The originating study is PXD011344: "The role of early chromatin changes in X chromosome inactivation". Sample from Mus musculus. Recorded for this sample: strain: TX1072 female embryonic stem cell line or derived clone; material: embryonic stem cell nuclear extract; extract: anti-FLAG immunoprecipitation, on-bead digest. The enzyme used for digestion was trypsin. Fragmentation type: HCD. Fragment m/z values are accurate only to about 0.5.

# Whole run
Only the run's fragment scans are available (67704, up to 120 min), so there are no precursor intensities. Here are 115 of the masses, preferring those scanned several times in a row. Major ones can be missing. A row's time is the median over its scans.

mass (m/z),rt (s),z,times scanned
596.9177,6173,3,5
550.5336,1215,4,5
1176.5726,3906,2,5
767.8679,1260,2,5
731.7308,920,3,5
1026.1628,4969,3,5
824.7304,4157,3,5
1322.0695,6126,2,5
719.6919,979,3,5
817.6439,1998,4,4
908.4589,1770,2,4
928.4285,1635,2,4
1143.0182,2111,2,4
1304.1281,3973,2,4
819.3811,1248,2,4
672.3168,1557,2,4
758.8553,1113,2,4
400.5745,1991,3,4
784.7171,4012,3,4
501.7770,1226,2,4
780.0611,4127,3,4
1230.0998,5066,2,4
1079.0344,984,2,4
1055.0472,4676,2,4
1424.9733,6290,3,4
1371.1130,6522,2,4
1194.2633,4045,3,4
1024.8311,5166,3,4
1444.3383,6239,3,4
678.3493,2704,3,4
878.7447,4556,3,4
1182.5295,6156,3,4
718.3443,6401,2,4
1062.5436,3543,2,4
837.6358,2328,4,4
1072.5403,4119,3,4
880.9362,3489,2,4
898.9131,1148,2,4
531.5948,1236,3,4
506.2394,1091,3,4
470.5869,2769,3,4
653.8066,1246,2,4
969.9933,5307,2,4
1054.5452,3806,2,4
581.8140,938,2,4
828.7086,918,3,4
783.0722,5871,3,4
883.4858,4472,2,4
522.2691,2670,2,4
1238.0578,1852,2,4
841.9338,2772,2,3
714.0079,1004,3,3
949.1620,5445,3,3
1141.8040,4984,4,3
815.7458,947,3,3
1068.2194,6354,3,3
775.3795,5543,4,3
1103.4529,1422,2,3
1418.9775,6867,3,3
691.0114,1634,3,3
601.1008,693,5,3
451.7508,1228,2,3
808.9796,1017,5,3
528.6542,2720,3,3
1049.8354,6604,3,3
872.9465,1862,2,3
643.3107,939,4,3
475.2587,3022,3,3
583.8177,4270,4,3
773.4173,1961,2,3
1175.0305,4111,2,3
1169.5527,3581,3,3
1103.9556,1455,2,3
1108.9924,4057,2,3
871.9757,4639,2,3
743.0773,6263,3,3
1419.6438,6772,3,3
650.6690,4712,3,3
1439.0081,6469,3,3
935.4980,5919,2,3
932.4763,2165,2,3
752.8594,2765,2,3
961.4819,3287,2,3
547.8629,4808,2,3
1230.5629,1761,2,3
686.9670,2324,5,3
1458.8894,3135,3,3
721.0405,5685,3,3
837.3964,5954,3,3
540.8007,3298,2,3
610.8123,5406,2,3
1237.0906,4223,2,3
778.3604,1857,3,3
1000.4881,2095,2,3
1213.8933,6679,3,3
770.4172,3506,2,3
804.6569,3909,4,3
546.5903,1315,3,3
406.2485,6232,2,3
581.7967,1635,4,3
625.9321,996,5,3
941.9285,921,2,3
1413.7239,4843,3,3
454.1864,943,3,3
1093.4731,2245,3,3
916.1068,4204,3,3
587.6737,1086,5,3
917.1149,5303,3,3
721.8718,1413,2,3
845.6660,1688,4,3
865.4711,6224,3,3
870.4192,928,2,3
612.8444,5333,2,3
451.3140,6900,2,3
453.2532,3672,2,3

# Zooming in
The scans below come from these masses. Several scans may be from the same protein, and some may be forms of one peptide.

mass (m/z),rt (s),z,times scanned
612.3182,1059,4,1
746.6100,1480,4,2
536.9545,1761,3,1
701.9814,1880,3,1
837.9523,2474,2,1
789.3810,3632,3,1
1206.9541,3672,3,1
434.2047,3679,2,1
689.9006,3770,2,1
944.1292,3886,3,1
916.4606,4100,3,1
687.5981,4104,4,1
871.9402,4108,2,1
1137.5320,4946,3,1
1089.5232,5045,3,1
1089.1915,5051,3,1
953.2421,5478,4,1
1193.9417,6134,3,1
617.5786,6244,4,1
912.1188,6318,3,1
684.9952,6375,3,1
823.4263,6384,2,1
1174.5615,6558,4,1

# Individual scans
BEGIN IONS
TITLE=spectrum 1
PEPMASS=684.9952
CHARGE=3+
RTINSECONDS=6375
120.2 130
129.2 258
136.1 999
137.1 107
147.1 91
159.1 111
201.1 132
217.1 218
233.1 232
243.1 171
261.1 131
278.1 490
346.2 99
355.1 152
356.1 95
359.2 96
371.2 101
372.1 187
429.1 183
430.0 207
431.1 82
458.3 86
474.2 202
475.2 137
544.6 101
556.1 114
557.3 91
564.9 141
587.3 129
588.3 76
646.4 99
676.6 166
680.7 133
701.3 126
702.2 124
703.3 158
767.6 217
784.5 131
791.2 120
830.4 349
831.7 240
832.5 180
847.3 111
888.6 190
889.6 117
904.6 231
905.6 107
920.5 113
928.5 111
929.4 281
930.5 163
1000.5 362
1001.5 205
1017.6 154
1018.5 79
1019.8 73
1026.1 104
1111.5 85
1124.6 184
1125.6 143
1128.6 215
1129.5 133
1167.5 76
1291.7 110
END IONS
Peaks accounted for: imm(Y) = 136.1 | b2 = 278.1 | y9 = 1000.5 | y7 = 830.4 | y8 = 929.4 | y13 2+ = 767.6 | y10 = 1128.6 | y9 13C = 1001.5 | y4 = 474.2 | y15 2+ = 888.6 | b9 = 1124.6 | y8 13C = 930.5 | b9 13C = 1125.6 | y10 2+ = 564.9 | y10 13C = 1129.5 | b2-NH3 = 261.1 | y5 = 587.3 | y6 = 701.3 | y11 = 1291.7 | y3 = 371.2 | y11 2+ = 646.4 | y1 = 147.1 | y10-NH3 = 1111.5
Rank 1: YNLEELYQAVENLCSHK
ID confidence: very high

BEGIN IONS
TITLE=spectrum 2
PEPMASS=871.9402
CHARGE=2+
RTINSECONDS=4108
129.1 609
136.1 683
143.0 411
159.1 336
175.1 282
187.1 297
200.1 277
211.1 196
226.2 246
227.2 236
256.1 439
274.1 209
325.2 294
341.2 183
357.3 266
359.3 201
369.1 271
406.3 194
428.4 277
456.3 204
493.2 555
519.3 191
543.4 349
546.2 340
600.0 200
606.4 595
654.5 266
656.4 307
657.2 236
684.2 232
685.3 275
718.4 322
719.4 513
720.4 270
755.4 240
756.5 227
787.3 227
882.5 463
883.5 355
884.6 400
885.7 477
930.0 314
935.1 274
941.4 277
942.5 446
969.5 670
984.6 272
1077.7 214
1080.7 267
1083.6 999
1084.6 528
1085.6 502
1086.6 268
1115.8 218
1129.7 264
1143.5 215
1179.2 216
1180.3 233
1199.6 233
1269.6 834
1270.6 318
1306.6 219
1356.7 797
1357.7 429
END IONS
Peaks accounted for: y10 = 1083.6 | y11 = 1269.6 | y12 = 1356.7 | imm(Y) = 136.1 | y9 = 969.5 | y6 = 606.4 | y5 = 493.2 | y10 13C = 1084.6 | y7 = 719.4 | y8 = 882.5 | b3-H2O = 256.1 | y12 13C = 1357.7 | y11 13C = 1270.6 | b2 = 187.1 | y1 = 175.1 | b4-H2O = 369.1 | y7 13C = 720.4 | b3 = 274.1 | b5-H2O = 456.3 | a4 = 359.3 | y4 = 406.3
Rank 1: VSSLSWNSYILSSGSR
ID confidence: very high

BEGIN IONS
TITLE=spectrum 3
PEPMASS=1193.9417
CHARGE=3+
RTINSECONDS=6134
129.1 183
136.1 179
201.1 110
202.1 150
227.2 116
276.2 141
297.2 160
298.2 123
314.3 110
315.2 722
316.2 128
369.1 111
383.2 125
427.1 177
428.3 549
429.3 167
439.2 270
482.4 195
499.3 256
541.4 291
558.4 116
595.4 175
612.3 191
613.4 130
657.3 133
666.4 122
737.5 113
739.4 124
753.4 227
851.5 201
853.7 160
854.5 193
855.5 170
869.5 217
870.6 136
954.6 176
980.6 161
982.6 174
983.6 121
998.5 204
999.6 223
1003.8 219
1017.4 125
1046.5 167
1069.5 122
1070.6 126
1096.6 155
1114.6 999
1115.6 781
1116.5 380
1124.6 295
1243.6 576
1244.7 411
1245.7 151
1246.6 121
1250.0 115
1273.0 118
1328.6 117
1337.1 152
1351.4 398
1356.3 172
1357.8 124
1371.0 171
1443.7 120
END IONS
Peaks accounted for: y9 = 1114.6 | y9 13C = 1115.6 | b3 = 315.2 | y10 = 1243.6 | b4 = 428.3 | y10 13C = 1244.7 | b5 = 541.4 | y3 = 439.2 | y6 = 753.4 | y7 = 854.5 | b6 = 612.3 | imm(Y) = 136.1 | b6-NH3 = 595.4 | y25 2+ = 1371.0 | b4 13C = 429.3 | b3-H2O = 297.2 | y9-H2O = 1096.6 | b2 = 202.1 | y2 = 276.2 | y5 = 666.4 | y12 = 1443.7
Rank 1: NSLLIAPMPTASTAQILGNNESIEPYTSNIYTR
ID confidence: very high

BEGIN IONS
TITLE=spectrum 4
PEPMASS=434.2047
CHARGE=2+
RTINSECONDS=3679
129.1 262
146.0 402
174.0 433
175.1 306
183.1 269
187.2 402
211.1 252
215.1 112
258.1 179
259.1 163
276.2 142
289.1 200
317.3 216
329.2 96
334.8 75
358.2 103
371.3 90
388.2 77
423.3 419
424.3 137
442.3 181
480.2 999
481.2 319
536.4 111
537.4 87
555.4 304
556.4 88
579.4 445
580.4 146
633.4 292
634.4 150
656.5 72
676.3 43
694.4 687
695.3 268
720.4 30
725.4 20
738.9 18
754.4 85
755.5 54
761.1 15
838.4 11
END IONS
Peaks accounted for: y4 = 480.2 | y6 = 694.4 | y5 = 579.4 | b1 = 174.0 | y3 = 423.3 | a1 = 146.0 | y4 13C = 481.2 | y6 13C = 695.3 | b2 = 289.1 | y2-H2O = 258.1 | y5 13C = 580.4 | y2 = 276.2 | y3 13C = 424.3 | b3 = 388.2 | y6-H2O = 676.3
Rank 1: [Acetyl]-MDVGFTR
ID confidence: very high

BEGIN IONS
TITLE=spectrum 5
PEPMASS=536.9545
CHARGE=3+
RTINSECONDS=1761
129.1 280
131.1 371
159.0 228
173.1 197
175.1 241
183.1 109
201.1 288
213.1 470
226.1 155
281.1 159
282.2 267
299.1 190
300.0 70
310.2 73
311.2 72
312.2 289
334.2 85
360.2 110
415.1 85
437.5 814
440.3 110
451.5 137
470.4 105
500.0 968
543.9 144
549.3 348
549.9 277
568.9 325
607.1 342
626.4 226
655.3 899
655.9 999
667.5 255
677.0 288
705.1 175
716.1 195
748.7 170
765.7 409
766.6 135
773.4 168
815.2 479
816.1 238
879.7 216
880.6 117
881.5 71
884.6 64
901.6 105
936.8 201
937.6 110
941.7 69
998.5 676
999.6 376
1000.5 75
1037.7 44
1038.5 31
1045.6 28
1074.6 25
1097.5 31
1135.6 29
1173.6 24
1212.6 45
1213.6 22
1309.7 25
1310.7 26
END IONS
Peaks accounted for: y8 2+ = 500.0 | y11 2+ = 655.3 | y11 3+ = 437.5 | y8 = 998.5 | y8 13C = 999.6 | y9 2+ = 549.3 | y10 2+ = 607.1 | b2 = 201.1 | b3-H2O = 282.2 | y1 = 175.1 | y5-H2O = 626.4 | a2 = 173.1 | y12 2+ = 705.1 | y13 2+ = 748.7 | y6 = 773.4 | y7 2+ = 451.5 | y3 = 360.2 | b2-H2O = 183.1 | y12 3+ = 470.4 | y7 = 901.6 | y10 = 1212.6 | y9 = 1097.5 | y11 = 1309.7 | y10 13C = 1213.6
Rank 1: LSVPDVPKEHFGQR
ID confidence: very high

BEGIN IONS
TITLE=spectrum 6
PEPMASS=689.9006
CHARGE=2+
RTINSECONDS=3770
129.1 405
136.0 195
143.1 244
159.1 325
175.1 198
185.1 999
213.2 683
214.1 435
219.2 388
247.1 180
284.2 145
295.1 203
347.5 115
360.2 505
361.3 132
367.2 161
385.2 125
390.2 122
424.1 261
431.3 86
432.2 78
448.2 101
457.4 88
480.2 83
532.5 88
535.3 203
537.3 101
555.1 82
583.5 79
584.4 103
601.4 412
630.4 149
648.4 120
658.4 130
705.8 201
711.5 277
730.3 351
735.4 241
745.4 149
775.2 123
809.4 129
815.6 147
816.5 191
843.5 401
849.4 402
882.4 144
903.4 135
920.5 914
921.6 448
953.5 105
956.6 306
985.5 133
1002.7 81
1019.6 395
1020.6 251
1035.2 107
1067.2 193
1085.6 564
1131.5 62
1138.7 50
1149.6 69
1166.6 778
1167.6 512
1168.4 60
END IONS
Peaks accounted for: a2 = 185.1 | y9 = 920.5 | y11 = 1166.6 | b2 = 213.2 | y11 13C = 1167.6 | b3 = 360.2 | y9 13C = 921.6 | y1-H2O = 129.1 | y8 = 849.4 | y10 = 1019.6 | y10 13C = 1020.6 | y7 = 735.4 | y5 = 535.3 | y6-H2O = 630.4 | b3 13C = 361.3 | y6 = 648.4 | y4 = 448.2 | a4 or y4-NH3 = 431.3 | y11-NH3 = 1149.6
Rank 1: VIFVANSLSTLSK
ID confidence: very high

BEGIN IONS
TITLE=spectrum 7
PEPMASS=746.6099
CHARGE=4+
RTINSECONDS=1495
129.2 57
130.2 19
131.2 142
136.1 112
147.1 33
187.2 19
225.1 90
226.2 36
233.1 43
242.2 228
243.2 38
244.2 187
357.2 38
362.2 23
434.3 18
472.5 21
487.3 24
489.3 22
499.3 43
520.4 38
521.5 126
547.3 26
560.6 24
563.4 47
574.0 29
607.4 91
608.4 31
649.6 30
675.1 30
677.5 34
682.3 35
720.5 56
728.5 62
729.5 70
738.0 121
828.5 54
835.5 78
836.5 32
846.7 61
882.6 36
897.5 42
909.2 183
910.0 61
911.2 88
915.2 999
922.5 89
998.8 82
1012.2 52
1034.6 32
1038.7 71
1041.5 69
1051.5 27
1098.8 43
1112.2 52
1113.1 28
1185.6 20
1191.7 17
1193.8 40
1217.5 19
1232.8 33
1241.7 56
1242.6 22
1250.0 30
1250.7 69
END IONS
Peaks accounted for: y26 3+ = 915.2 | b2 = 242.2 | y2 = 244.2 | y26-H2O 3+ or y26-NH3 3+ = 909.2 | imm(Y) = 136.1 | b18 3+ = 607.4 | b2-NH3 = 225.1 | y8 = 922.5 | y19 2+ = 998.8 | y7 = 835.5 | y1-H2O = 129.2 | y6 = 720.5 | y21 2+ = 1098.8 | y3 = 357.2 | y4 = 520.4 | y1 = 147.1 | y7 13C = 836.5 | y9 = 1051.5
Rank 1: LQPYTGKEAPSSKGETSGNESDAEYLPK
ID confidence: very high

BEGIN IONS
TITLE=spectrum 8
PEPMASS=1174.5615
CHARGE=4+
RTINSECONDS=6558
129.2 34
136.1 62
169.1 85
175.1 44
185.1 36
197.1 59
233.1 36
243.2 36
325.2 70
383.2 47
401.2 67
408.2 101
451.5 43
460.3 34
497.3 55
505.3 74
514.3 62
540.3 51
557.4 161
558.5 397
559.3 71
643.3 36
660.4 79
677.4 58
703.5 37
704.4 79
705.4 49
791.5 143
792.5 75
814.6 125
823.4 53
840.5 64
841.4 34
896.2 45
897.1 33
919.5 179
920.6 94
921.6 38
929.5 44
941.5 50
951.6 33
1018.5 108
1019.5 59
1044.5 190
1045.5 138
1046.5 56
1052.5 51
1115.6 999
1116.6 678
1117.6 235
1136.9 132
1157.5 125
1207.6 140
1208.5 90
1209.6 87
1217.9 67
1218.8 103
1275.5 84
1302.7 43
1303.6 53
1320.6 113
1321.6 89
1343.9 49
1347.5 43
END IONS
Peaks accounted for: y9 = 1115.6 | y9 13C = 1116.6 | y9 2+ = 558.5 | y7 = 919.5 | y4 = 557.4 | y6 = 791.5 | y19 2+ = 1136.9 | b15 2+ = 814.6 | y7 13C = 920.6 | b2-NH3 = 169.1 | y5 = 704.4 | b7-NH3 = 660.4 | y6 13C = 792.5 | b5 = 401.2 | b8 = 840.5 | b6 = 514.3 | imm(Y) = 136.1 | b7 = 677.4 | b6-NH3 = 497.3 | b8-NH3 = 823.4 | y4-NH3 = 540.3 | b9 = 941.5 | y11 = 1343.9 | b5-H2O = 383.2 | y1 = 175.1 | b3 = 243.2 | b8 13C = 841.4 | y3 = 460.3
Rank 1: NAGSALYYTQSEDNIYEDIIYPAKENPYEDIPVQSFPVWR
ID confidence: high

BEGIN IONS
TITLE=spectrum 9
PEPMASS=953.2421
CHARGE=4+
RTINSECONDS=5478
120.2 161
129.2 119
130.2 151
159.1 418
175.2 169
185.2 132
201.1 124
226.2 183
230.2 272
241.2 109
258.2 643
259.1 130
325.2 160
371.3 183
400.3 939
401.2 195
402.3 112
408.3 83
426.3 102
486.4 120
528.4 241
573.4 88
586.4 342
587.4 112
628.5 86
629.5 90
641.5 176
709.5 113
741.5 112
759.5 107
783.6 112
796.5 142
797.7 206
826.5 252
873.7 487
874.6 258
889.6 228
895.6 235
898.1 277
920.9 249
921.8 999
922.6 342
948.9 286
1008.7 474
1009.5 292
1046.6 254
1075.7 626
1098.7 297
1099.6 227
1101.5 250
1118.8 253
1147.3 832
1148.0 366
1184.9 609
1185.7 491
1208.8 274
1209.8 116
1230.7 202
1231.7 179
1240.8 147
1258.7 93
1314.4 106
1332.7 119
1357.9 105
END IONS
Peaks accounted for: y16 2+ = 921.8 | b2 = 258.2 | y29 3+ = 1075.7 | y32 3+ or y21 2+ = 1184.9 | y8 = 873.7 | imm(W) = 159.1 | b5 = 586.4 | p-H2O 4+ = 948.9 | a2 = 230.2 | y8 13C = 874.6 | y28 3+ = 1046.6 | y10 = 1101.5 | y11 = 1230.7 | b3 = 371.3 | y11 13C = 1231.7 | y1 = 175.2 | b5 13C = 587.4 | y6-H2O = 741.5 | y6 = 759.5 | y5-NH3 = 629.5
Rank 1: WALSQSNPSALRETVVEVPQVTWEDIGGLEDVKR isolated at M+1
ID confidence: low
Lower-ranked matches: WALSQSNPSALRETVVEVPQ[Deamidated]VTWEDIGGLEDVKR (very low); WALSQSN[Deamidated]PSALRETVVEVPQVTWEDIGGLEDVKR (very low); WALSQ[Deamidated]SNPSALRETVVEVPQVTWEDIGGLEDVKR (very low)

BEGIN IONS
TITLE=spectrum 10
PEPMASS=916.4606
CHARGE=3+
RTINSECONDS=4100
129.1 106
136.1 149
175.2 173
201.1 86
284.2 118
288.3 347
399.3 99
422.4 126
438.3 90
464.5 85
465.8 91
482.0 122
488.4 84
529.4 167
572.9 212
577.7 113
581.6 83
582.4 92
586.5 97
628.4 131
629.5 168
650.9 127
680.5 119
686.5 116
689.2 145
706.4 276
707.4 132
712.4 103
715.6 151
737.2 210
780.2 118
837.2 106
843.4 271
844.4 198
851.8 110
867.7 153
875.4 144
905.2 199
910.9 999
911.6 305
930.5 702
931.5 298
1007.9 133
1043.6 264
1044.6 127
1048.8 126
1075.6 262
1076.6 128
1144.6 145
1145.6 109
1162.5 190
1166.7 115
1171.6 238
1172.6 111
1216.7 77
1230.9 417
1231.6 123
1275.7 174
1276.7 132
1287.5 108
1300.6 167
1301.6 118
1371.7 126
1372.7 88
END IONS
Peaks accounted for: p-H2O 3+ = 910.9 | y8 = 930.5 | b22 2+ = 1230.9 | y2 = 288.3 | y8 13C = 931.5 | y6 = 706.4 | y7 = 843.4 | y9 = 1043.6 | b9 or y19 2+ = 1075.6 | y10 = 1171.6 | y13 2+ = 737.2 | b10 = 1162.5 | b11 = 1275.7 | y1 = 175.2 | y14 3+ or b9-H2O 2+ = 529.4 | y11 = 1300.6 | b13-H2O 2+ = 715.6 | imm(Y) = 136.1 | b10-H2O = 1144.6 | b12 2+ = 689.2 | b7 = 875.4 | b11 13C = 1276.7 | y6 13C = 707.4 | y9 13C = 1044.6 | y11 2+ = 650.9 | y12 = 1371.7 | y7 2+ = 422.4 | b8 2+ = 482.0 | y11 13C = 1301.6 | y12 2+ = 686.5 | y10 13C = 1172.6 | y15 2+ = 837.2 | a1 = 129.1 | b6 = 712.4 | b3 = 399.3 | y10 2+ = 586.5 | y8 2+ = 465.8 | b7 2+ = 438.3 | y12 13C = 1372.7 | y4 = 488.4
Rank 1: RLEAQNYSLSLTAEQLSHSMAELR
ID confidence: very high

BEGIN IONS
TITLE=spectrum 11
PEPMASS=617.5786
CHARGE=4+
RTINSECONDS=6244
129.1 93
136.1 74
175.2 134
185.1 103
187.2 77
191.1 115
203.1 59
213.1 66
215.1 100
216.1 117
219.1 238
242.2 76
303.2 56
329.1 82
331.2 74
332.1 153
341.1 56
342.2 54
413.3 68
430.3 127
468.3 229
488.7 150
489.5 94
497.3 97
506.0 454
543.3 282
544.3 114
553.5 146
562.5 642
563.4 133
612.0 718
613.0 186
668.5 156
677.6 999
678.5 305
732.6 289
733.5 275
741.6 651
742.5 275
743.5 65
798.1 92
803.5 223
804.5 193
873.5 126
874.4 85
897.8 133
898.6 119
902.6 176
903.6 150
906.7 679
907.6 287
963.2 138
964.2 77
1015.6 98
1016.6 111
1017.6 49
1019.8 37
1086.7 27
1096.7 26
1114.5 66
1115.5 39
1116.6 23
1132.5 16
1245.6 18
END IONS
Peaks accounted for: y11 2+ = 677.6 | y10 2+ = 612.0 | y16 2+ = 906.7 | y12 2+ = 741.6 | y9 2+ = 562.5 | y8 2+ = 506.0 | y12-H2O 2+ = 732.6 | b5 = 543.3 | y3 = 468.3 | y11-H2O 2+ = 668.5 | y17 2+ = 963.2 | y1 = 175.2 | b4 = 430.3 | b9 = 873.5 | b5 13C = 544.3 | b2 = 215.1 | y13 2+ = 798.1 | b9 13C = 874.4 | a2 = 187.2 | y2 = 331.2 | b11 = 1114.5 | b11 13C = 1115.5 | y18 2+ = 1019.8 | b11-H2O = 1096.7 | b12 = 1245.6
Rank 1: LTTNILGGCIQMVLGQIEDHRR
ID confidence: very high

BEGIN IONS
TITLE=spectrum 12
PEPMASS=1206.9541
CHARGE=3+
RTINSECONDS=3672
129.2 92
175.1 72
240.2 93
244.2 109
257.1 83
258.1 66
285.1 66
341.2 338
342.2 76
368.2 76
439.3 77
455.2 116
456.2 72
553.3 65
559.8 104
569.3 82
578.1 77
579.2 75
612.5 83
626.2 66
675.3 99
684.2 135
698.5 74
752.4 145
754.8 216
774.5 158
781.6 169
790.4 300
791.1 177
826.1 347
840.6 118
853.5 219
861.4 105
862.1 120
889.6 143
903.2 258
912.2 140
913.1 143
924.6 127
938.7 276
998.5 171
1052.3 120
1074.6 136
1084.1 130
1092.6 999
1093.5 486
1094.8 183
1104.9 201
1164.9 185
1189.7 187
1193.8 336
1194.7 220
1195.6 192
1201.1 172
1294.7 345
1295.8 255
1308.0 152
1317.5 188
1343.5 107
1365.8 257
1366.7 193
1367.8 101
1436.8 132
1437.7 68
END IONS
Peaks accounted for: y11 = 1092.6 | y11 13C = 1093.5 | b18 2+ = 826.1 | y13 = 1294.7 | y3 = 341.2 | y12 = 1193.8 | b17 2+ = 790.4 | b21-H2O 2+ = 938.7 | y14 = 1365.8 | y12 13C = 1194.7 | y8 = 853.5 | p-H2O 3+ = 1201.1 | b22 2+ = 998.5 | b20 2+ = 912.2 | y11-H2O = 1074.6 | b14 2+ = 684.2 | y15 = 1436.8 | y9 = 924.6 | y4 = 455.2 | y2 = 244.2 | b19 2+ = 861.4 | b2-H2O = 240.2 | y1-H2O = 129.2 | b6 = 698.5 | b5-NH3 = 553.3
Rank 1: EKLAQQQANAAAAAAAAAATATSTAATTPAAAAQQNPPK
ID confidence: very high

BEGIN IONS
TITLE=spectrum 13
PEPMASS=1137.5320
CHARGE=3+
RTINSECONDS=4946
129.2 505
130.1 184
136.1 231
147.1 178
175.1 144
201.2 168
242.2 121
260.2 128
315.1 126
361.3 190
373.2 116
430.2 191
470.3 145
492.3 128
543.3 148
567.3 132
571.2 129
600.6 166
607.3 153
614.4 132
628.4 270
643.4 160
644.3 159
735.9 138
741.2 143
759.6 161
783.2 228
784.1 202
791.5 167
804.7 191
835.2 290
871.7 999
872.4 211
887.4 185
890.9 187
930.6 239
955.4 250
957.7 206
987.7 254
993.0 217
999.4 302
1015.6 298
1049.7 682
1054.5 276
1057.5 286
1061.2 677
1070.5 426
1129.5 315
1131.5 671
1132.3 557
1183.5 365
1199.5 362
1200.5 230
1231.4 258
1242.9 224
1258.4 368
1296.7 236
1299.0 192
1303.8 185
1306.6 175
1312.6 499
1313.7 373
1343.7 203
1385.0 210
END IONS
Peaks accounted for: b15 2+ = 871.7 | y19 2+ = 1049.7 | p-H2O 3+ = 1131.5 | y1-H2O = 129.2 | y24 2+ = 1312.6 | y10 = 1070.5 | y11 = 1183.5 | b10 = 1129.5 | y9 = 999.4 | b9 = 1015.6 | y16 2+ = 835.2 | y12 = 1296.7 | y3 = 361.3 | y24-H2O 2+ = 1303.8 | y1 = 147.1 | y7-H2O = 791.5 | y5 = 607.3 | a5 = 543.3 | b5 = 571.2 | y4 = 492.3 | y2 = 260.2 | y2-H2O = 242.2
Rank 1: TFQGHTN[Deamidated]EVNAIKWDPSGMLLASCSDDMTLK
ID confidence: moderate
Lower-ranked matches: TFQGHTNEVNAIKWDPSGMLLASCSDDMTLK isolated at M+1 (very low); TFQGHTNEVN[Deamidated]AIKWDPSGMLLASCSDDMTLK (very low)

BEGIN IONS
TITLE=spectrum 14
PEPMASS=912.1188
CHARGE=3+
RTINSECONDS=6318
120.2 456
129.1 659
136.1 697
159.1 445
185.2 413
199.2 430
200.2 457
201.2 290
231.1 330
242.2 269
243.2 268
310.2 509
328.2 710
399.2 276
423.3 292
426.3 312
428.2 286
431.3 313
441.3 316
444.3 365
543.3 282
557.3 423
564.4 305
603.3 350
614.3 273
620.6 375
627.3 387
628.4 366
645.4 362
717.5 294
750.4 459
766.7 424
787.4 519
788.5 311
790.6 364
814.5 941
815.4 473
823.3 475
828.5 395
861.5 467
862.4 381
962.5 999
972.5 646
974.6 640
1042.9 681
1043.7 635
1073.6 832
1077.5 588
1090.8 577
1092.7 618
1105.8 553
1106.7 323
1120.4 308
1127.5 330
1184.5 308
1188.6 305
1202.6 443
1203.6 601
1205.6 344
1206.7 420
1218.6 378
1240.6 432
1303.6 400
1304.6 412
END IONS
Peaks accounted for: y6 = 814.5 | y9 = 1073.6 | b3 = 328.2 | imm(Y) = 136.1 | y1-H2O = 129.1 | y8 = 972.5 | b8 = 974.6 | y2 = 310.2 | y6 13C = 815.4 | b7 = 861.5 | b2 = 200.2 | imm(W) = 159.1 | y10 = 1202.6 | y11 or b11 = 1303.6 | b5 = 627.3 | b6 = 790.6 | b4 = 441.3 | y5 = 717.5 | y3 = 423.3
Rank 1: AQQLWYAIIESQTETGTPYMLYK
ID confidence: very high

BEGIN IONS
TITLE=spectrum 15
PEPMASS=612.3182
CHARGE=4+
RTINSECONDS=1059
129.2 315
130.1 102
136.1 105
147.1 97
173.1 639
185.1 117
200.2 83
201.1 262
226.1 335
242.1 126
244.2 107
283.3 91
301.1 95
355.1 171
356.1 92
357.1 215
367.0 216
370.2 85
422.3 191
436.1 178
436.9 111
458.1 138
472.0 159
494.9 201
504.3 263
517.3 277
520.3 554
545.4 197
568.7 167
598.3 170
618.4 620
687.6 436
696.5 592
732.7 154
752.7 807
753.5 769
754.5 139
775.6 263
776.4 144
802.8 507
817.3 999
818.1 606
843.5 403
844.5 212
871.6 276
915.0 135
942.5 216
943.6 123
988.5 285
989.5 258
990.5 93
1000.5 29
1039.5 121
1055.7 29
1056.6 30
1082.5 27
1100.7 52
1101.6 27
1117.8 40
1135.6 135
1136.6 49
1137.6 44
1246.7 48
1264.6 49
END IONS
Peaks accounted for: y13 2+ = 752.7 | b6 = 618.4 | y12 2+ = 696.5 | y14 2+ = 802.8 | b8 = 843.5 | b2 = 226.1 | y1-H2O = 129.2 | y9 = 988.5 | b5 = 517.3 | y4 = 504.3 | b9 = 942.5 | b8 13C = 844.5 | y9 2+ = 494.9 | b8 2+ = 422.3 | b9 2+ = 472.0 | y16 2+ or b17 2+ = 915.0 | y10 = 1135.6 | b9 13C = 943.6 | imm(Y) = 136.1 | y1 = 147.1 | y10 13C = 1136.6 | y11-NH3 = 1246.7 | b10 = 1055.7
Rank 1: KPAGYTPQVIQQFPSKGDHGYK
ID confidence: very high

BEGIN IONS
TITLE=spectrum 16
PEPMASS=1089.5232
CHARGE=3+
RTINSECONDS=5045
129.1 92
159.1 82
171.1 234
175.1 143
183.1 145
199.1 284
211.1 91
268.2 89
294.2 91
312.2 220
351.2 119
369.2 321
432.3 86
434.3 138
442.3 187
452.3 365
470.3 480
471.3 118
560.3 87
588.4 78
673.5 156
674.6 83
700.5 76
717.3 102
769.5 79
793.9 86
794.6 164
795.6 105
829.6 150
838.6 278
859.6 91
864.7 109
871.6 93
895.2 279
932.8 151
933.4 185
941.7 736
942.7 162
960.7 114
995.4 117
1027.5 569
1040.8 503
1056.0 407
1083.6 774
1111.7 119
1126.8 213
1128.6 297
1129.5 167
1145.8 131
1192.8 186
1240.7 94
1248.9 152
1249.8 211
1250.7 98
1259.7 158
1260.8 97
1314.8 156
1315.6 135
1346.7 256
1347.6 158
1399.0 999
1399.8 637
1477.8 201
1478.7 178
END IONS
Peaks accounted for: y25 2+ = 1399.0 | p-H2O 3+ = 1083.6 | y16 2+ = 941.7 | y8 = 1027.5 | y18 2+ = 1040.8 | b5 = 470.3 | y29 3+ = 1056.0 | b5-H2O = 452.3 | b4 = 369.2 | y9 = 1128.6 | b2 = 199.1 | b18 2+ = 895.2 | b17 2+ = 838.6 | y11 = 1346.7 | a2 = 171.1 | b3 = 312.2 | y20 2+ = 1126.8 | y12 or y27 2+ = 1477.8 | a5 or b9 2+ = 442.3 | y9 13C = 1129.5 | y11 13C = 1347.6 | y10 = 1259.7 | y23 2+ = 1314.8 | y5 = 673.5 | b17-H2O 2+ = 829.6 | y1 = 175.1 | b4-H2O = 351.2 | b5 13C = 471.3 | y14 2+ = 864.7 | y10 13C = 1260.8 | b3-H2O = 294.2 | y4 = 560.3 | y3 = 432.3 | y5 13C = 674.6 | imm(W) = 159.1 | b8 = 769.5
Rank 1: TPIGTPAMNMATPTPGHIMSMTPEQLQAWR isolated at M+1
ID confidence: very low
Lower-ranked matches: TPIGTPAMN[Deamidated]MATPTPGHIMSMTPEQLQAWR (very low)

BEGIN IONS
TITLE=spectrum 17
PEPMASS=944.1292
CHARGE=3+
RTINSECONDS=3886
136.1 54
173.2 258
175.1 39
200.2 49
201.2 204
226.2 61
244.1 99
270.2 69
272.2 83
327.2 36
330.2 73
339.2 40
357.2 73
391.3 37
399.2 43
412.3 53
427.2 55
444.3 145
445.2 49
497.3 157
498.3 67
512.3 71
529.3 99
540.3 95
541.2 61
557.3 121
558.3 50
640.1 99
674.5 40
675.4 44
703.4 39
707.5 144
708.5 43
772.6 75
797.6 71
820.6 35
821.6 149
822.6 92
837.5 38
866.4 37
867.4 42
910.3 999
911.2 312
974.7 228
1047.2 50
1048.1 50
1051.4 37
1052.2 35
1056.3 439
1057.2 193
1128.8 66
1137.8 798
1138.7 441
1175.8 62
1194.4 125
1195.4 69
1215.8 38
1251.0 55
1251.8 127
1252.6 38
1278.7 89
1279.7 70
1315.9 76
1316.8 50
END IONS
Peaks accounted for: y17 2+ = 910.3 | y20 2+ = 1137.8 | y19 2+ = 1056.3 | a2 = 173.2 | y18 2+ = 974.7 | b2 = 201.2 | y4 = 497.3 | y7 = 821.6 | b4 = 444.3 | y6 = 707.5 | y21 2+ = 1194.4 | b5 = 557.3 | a5 = 529.3 | y12 2+ = 640.1 | b5-NH3 = 540.3 | y7 13C = 822.6 | y12 = 1278.7 | y2 = 272.2 | y23 2+ = 1315.9 | b3 = 330.2 | y12 13C = 1279.7 | y4 13C = 498.3 | y11 = 1175.8 | imm(Y) = 136.1 | b5 13C = 558.3 | b4 13C = 445.2 | y6 13C = 708.5 | y1 = 175.1 | b7-NH3 = 866.4
Rank 1: SLENIYYEPEGQECGPSINPLPKPR
ID confidence: very high

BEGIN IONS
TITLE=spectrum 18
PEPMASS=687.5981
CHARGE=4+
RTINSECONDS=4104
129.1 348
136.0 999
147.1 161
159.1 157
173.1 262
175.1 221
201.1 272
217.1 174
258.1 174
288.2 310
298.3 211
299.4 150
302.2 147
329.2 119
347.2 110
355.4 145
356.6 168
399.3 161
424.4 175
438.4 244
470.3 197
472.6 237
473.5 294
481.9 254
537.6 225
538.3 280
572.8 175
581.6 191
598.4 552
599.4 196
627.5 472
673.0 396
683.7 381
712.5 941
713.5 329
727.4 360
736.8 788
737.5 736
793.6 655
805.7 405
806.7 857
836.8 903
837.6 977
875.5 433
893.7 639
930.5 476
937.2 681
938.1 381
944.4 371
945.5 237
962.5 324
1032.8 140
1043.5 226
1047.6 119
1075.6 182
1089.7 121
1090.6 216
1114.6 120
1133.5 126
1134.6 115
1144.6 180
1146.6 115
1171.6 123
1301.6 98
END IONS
Same neutral mass as scan 10, in a different charge state and at about the same time. Shared peaks include scan 10's b8 2+, y1, y2, y8, y9, y10, y13 2+ and y15 2+.
Peaks accounted for: imm(Y) = 136.0 | b6 = 712.5 | y15 2+ = 836.8 | y13 2+ = 736.8 | y17 2+ = 937.2 | y14 2+ = 793.6 | y16 2+ = 893.7 | b5 = 598.4 | y8 = 930.5 | b7 = 875.5 | a1 = 129.1 | b6 13C = 713.5 | b8 = 962.5 | y2 = 288.2 | b9 2+ = 538.3 | b8 2+ = 481.9 | b7 2+ = 438.4 | y9 = 1043.5 | y1 = 175.1 | b4 = 470.3 | b5 13C = 599.4 | b9 or y19 2+ = 1075.6 | b10-H2O = 1144.6 | b3 = 399.3 | y10 = 1171.6 | a9 = 1047.6
Rank 1: RLEAQNYSLSLTAEQLSHSMAELR
ID confidence: very high

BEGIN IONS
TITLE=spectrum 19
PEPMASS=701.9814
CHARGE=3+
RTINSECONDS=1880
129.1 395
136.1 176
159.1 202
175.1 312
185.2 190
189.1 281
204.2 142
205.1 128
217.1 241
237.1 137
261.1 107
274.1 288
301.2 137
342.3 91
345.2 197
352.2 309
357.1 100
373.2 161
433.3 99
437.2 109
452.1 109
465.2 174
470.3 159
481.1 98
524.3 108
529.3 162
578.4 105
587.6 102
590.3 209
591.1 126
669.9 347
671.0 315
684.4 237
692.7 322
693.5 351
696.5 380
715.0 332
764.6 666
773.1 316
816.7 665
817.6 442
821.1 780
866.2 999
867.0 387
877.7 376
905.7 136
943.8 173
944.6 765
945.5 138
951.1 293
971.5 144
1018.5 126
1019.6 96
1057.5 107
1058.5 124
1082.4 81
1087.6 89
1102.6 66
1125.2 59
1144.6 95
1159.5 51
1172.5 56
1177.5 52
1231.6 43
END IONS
Peaks accounted for: y14 2+ = 866.2 | y13 2+ = 816.7 | y12 2+ = 773.1 | y1 = 175.1 | b3 = 274.1 | a2 = 189.1 | b2 = 217.1 | y4-H2O = 590.3 | a4 = 345.2 | imm(Y) = 136.1 | y16 2+ = 943.8 | b4 = 373.2 | y3 = 452.1
Rank 1: SEGVVSGEDYEEVDRYNR isolated at M+1
ID confidence: high

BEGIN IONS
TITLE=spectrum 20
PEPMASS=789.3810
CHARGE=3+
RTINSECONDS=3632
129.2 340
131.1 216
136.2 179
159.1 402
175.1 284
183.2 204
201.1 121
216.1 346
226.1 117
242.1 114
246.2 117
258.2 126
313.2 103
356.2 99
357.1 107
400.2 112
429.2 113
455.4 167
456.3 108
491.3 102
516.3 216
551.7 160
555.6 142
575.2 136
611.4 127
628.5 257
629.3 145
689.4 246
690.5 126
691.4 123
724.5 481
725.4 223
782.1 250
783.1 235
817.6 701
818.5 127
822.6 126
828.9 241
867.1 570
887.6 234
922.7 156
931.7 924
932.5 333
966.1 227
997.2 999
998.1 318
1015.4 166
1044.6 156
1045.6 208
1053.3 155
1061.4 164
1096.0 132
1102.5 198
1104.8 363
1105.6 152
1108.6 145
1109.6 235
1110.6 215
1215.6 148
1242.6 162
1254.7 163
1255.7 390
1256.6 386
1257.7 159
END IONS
Peaks accounted for: y17 2+ = 997.2 | y16 2+ = 931.7 | y14 2+ = 817.6 | y15 2+ = 867.1 | b2 = 159.1 | y19 2+ = 1104.8 | y1 = 175.1 | y13 2+ = 782.1 | y7 = 887.6 | y4 = 516.3 | a2 = 131.1 | y9 = 1102.5 | y8 = 1015.4 | y18 2+ = 1061.4 | y10 = 1215.6 | b3 = 246.2 | b4-NH3 = 357.1 | b4-H2O = 356.2
Rank 1: SASQMEVASFLLSKENQPEDR
ID confidence: very high

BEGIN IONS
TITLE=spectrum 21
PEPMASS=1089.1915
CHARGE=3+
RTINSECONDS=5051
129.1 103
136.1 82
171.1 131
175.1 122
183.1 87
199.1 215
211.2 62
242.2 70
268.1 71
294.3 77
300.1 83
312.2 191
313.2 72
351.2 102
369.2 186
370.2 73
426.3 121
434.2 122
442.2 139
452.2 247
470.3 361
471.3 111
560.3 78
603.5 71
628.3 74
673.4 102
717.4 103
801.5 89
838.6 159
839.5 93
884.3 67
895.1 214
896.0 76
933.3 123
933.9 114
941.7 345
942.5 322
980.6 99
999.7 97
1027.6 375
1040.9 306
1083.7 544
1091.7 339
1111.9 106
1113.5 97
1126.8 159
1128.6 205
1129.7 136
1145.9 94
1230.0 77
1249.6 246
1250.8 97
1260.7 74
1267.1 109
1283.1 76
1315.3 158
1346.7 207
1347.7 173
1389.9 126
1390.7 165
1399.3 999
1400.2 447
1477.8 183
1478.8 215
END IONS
Peaks accounted for: y8 = 1027.6 | b5 = 470.3 | y16 2+ = 941.7 | y18 2+ = 1040.9 | b5-H2O = 452.2 | b2 = 199.1 | b18 2+ = 895.1 | y11 = 1346.7 | y9 = 1128.6 | b3 = 312.2 | b4 = 369.2 | y12 or y27 2+ = 1477.8 | y11 13C = 1347.7 | b17 2+ = 838.6 | y20 2+ = 1126.8 | b9 2+ or a5 = 442.2 | y9 13C = 1129.7 | a2 = 171.1 | y25-H2O 2+ = 1389.9 | y1 = 175.1 | b5 13C = 471.3 | y5 = 673.4 | b4-H2O = 351.2 | y6 = 801.5 | y4 = 560.3 | b3-H2O = 294.3 | y16 3+ = 628.3
Rank 1: TPIGTPAMNMATPTPGHIMSMTPEQLQAWR
ID confidence: very high

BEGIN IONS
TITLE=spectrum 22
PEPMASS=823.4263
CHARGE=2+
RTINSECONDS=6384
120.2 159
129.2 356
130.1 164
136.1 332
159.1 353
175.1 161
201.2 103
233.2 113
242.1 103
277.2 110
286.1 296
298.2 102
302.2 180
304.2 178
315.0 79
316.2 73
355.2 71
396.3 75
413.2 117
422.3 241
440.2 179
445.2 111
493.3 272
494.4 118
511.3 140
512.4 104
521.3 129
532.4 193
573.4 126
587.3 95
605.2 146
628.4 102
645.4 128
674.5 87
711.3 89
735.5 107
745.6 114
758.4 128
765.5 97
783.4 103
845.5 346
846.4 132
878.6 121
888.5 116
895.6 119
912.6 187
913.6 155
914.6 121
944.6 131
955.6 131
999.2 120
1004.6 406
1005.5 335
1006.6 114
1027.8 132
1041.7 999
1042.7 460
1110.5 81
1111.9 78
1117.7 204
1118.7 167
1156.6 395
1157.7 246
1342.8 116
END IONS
Peaks accounted for: y10 = 1041.7 | y10 13C = 1042.7 | y11 = 1156.6 | y1-H2O = 129.2 | imm(W) = 159.1 | y8 = 845.5 | b3-H2O = 286.1 | y11 13C = 1157.7 | y5 = 532.4 | b3 = 304.2 | b2 = 175.1 | b5 = 605.2 | y8 13C = 846.4 | y9 = 944.6 | y10 2+ = 521.3 | y6 = 645.4 | y7 = 758.4 | b8 = 888.5 | y12 = 1342.8 | y4 = 445.2 | y2-H2O = 242.1 | b7-H2O = 783.4 | y6-NH3 = 628.4 | b5-H2O = 587.3
Rank 1: SSEWDPVSLISNALK
ID confidence: very high

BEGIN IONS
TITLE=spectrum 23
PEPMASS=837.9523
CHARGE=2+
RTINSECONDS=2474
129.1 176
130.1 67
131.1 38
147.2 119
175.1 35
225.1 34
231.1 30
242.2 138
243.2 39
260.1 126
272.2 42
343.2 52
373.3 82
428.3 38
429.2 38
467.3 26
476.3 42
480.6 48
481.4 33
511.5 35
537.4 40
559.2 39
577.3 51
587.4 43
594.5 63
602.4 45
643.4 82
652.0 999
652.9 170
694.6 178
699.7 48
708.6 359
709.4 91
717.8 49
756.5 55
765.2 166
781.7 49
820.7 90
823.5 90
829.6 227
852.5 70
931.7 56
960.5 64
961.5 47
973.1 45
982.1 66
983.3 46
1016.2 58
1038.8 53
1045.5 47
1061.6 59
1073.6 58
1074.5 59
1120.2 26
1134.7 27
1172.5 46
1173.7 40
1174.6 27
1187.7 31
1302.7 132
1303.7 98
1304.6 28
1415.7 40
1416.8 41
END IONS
Peaks accounted for: b10 2+ = 652.0 | y1-H2O = 129.1 | b12 2+ = 765.2 | b2 = 242.2 | b10 = 1302.7 | y2 = 260.1 | y1 = 147.2 | b10 13C = 1303.7 | b6 = 823.5 | y3 = 373.3 | y7 = 852.5 | b7 = 960.5 | b8 = 1073.6 | b7 13C = 961.5 | y5 = 602.4 | y11-NH3 = 1416.8 | b2-NH3 = 225.1 | b9 = 1187.7
Rank 1: LQYFRDHINDIIK
ID confidence: very high

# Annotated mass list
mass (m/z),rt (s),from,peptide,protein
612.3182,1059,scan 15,KPAGYTPQVIQQFPSKGDHGYK,Dennd2c
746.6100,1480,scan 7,LQPYTGKEAPSSKGETSGNESDAEYLPK,Dennd2c
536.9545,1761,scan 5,LSVPDVPKEHFGQR,Dock7
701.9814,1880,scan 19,SEGVVSGEDYEEVDRYNR isolated at M+1,Znf598
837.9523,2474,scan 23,LQYFRDHINDIIK,Iqgap1
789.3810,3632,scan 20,SASQMEVASFLLSKENQPEDR,Cdc20
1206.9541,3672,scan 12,EKLAQQQANAAAAAAAAAATATSTAATTPAAAAQQNPPK,Tbl1x
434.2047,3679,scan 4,[Acetyl]-MDVGFTR,Dennd2c
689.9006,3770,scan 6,VIFVANSLSTLSK,Dennd2c
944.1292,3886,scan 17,SLENIYYEPEGQECGPSINPLPKPR,Dennd2c
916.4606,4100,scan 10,RLEAQNYSLSLTAEQLSHSMAELR,Gse1
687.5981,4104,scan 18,RLEAQNYSLSLTAEQLSHSMAELR,Gse1
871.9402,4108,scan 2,VSSLSWNSYILSSGSR,Cdc20
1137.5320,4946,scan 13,TFQGHTN[Deamidated]EVNAIKWDPSGMLLASCSDDMTLK (modification uncertain),Tbl1x
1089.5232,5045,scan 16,TPIGTPAMNMATPTPGHIMSMTPEQLQAWR isolated at M+1 (only a guess),"Sf3b1, if the peptide is right"
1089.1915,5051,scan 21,TPIGTPAMNMATPTPGHIMSMTPEQLQAWR,Sf3b1
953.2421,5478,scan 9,WALSQSNPSALRETVVEVPQVTWEDIGGLEDVKR isolated at M+1 (only a guess),"Vcp, if the peptide is right"
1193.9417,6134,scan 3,NSLLIAPMPTASTAQILGNNESIEPYTSNIYTR,Rrm1
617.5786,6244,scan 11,LTTNILGGCIQMVLGQIEDHRR,Cul7
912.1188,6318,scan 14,AQQLWYAIIESQTETGTPYMLYK,Rrm1
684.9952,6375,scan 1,YNLEELYQAVENLCSHK,Cul4b (or a close relative)
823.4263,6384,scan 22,SSEWDPVSLISNALK,Mtfr2
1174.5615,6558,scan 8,NAGSALYYTQSEDNIYEDIIYPAKENPYEDIPVQSFPVWR,Dennd2c

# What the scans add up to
- Scans 2 and 20: 2 peptides of Cell division cycle protein 20 homolog (Cdc20, Q9JJ66). These scans cover residues 84-104 and 271-286 of its 499 residues.
- Scans 3 and 14: 2 peptides of Ribonucleoside-diphosphate reductase large subunit (Rrm1, P07742). These scans cover residues 386-408 and 595-627 of its 792 residues.
- Scans 4, 6, 7, 8, 15 and 17: 6 peptides of DENN domain-containing protein 2C (Dennd2c, Q6P9P8). These scans cover residues 1-7, 180-204, 283-322, 417-444, 490-511 and 680-692 of its 914 residues.
- Scans 12 and 13: 2 peptides of F-box-like/WD repeat-containing protein TBL1X (Tbl1x, Q9QXE7). These scans cover residues 101-139 and 357-387 of its 527 residues.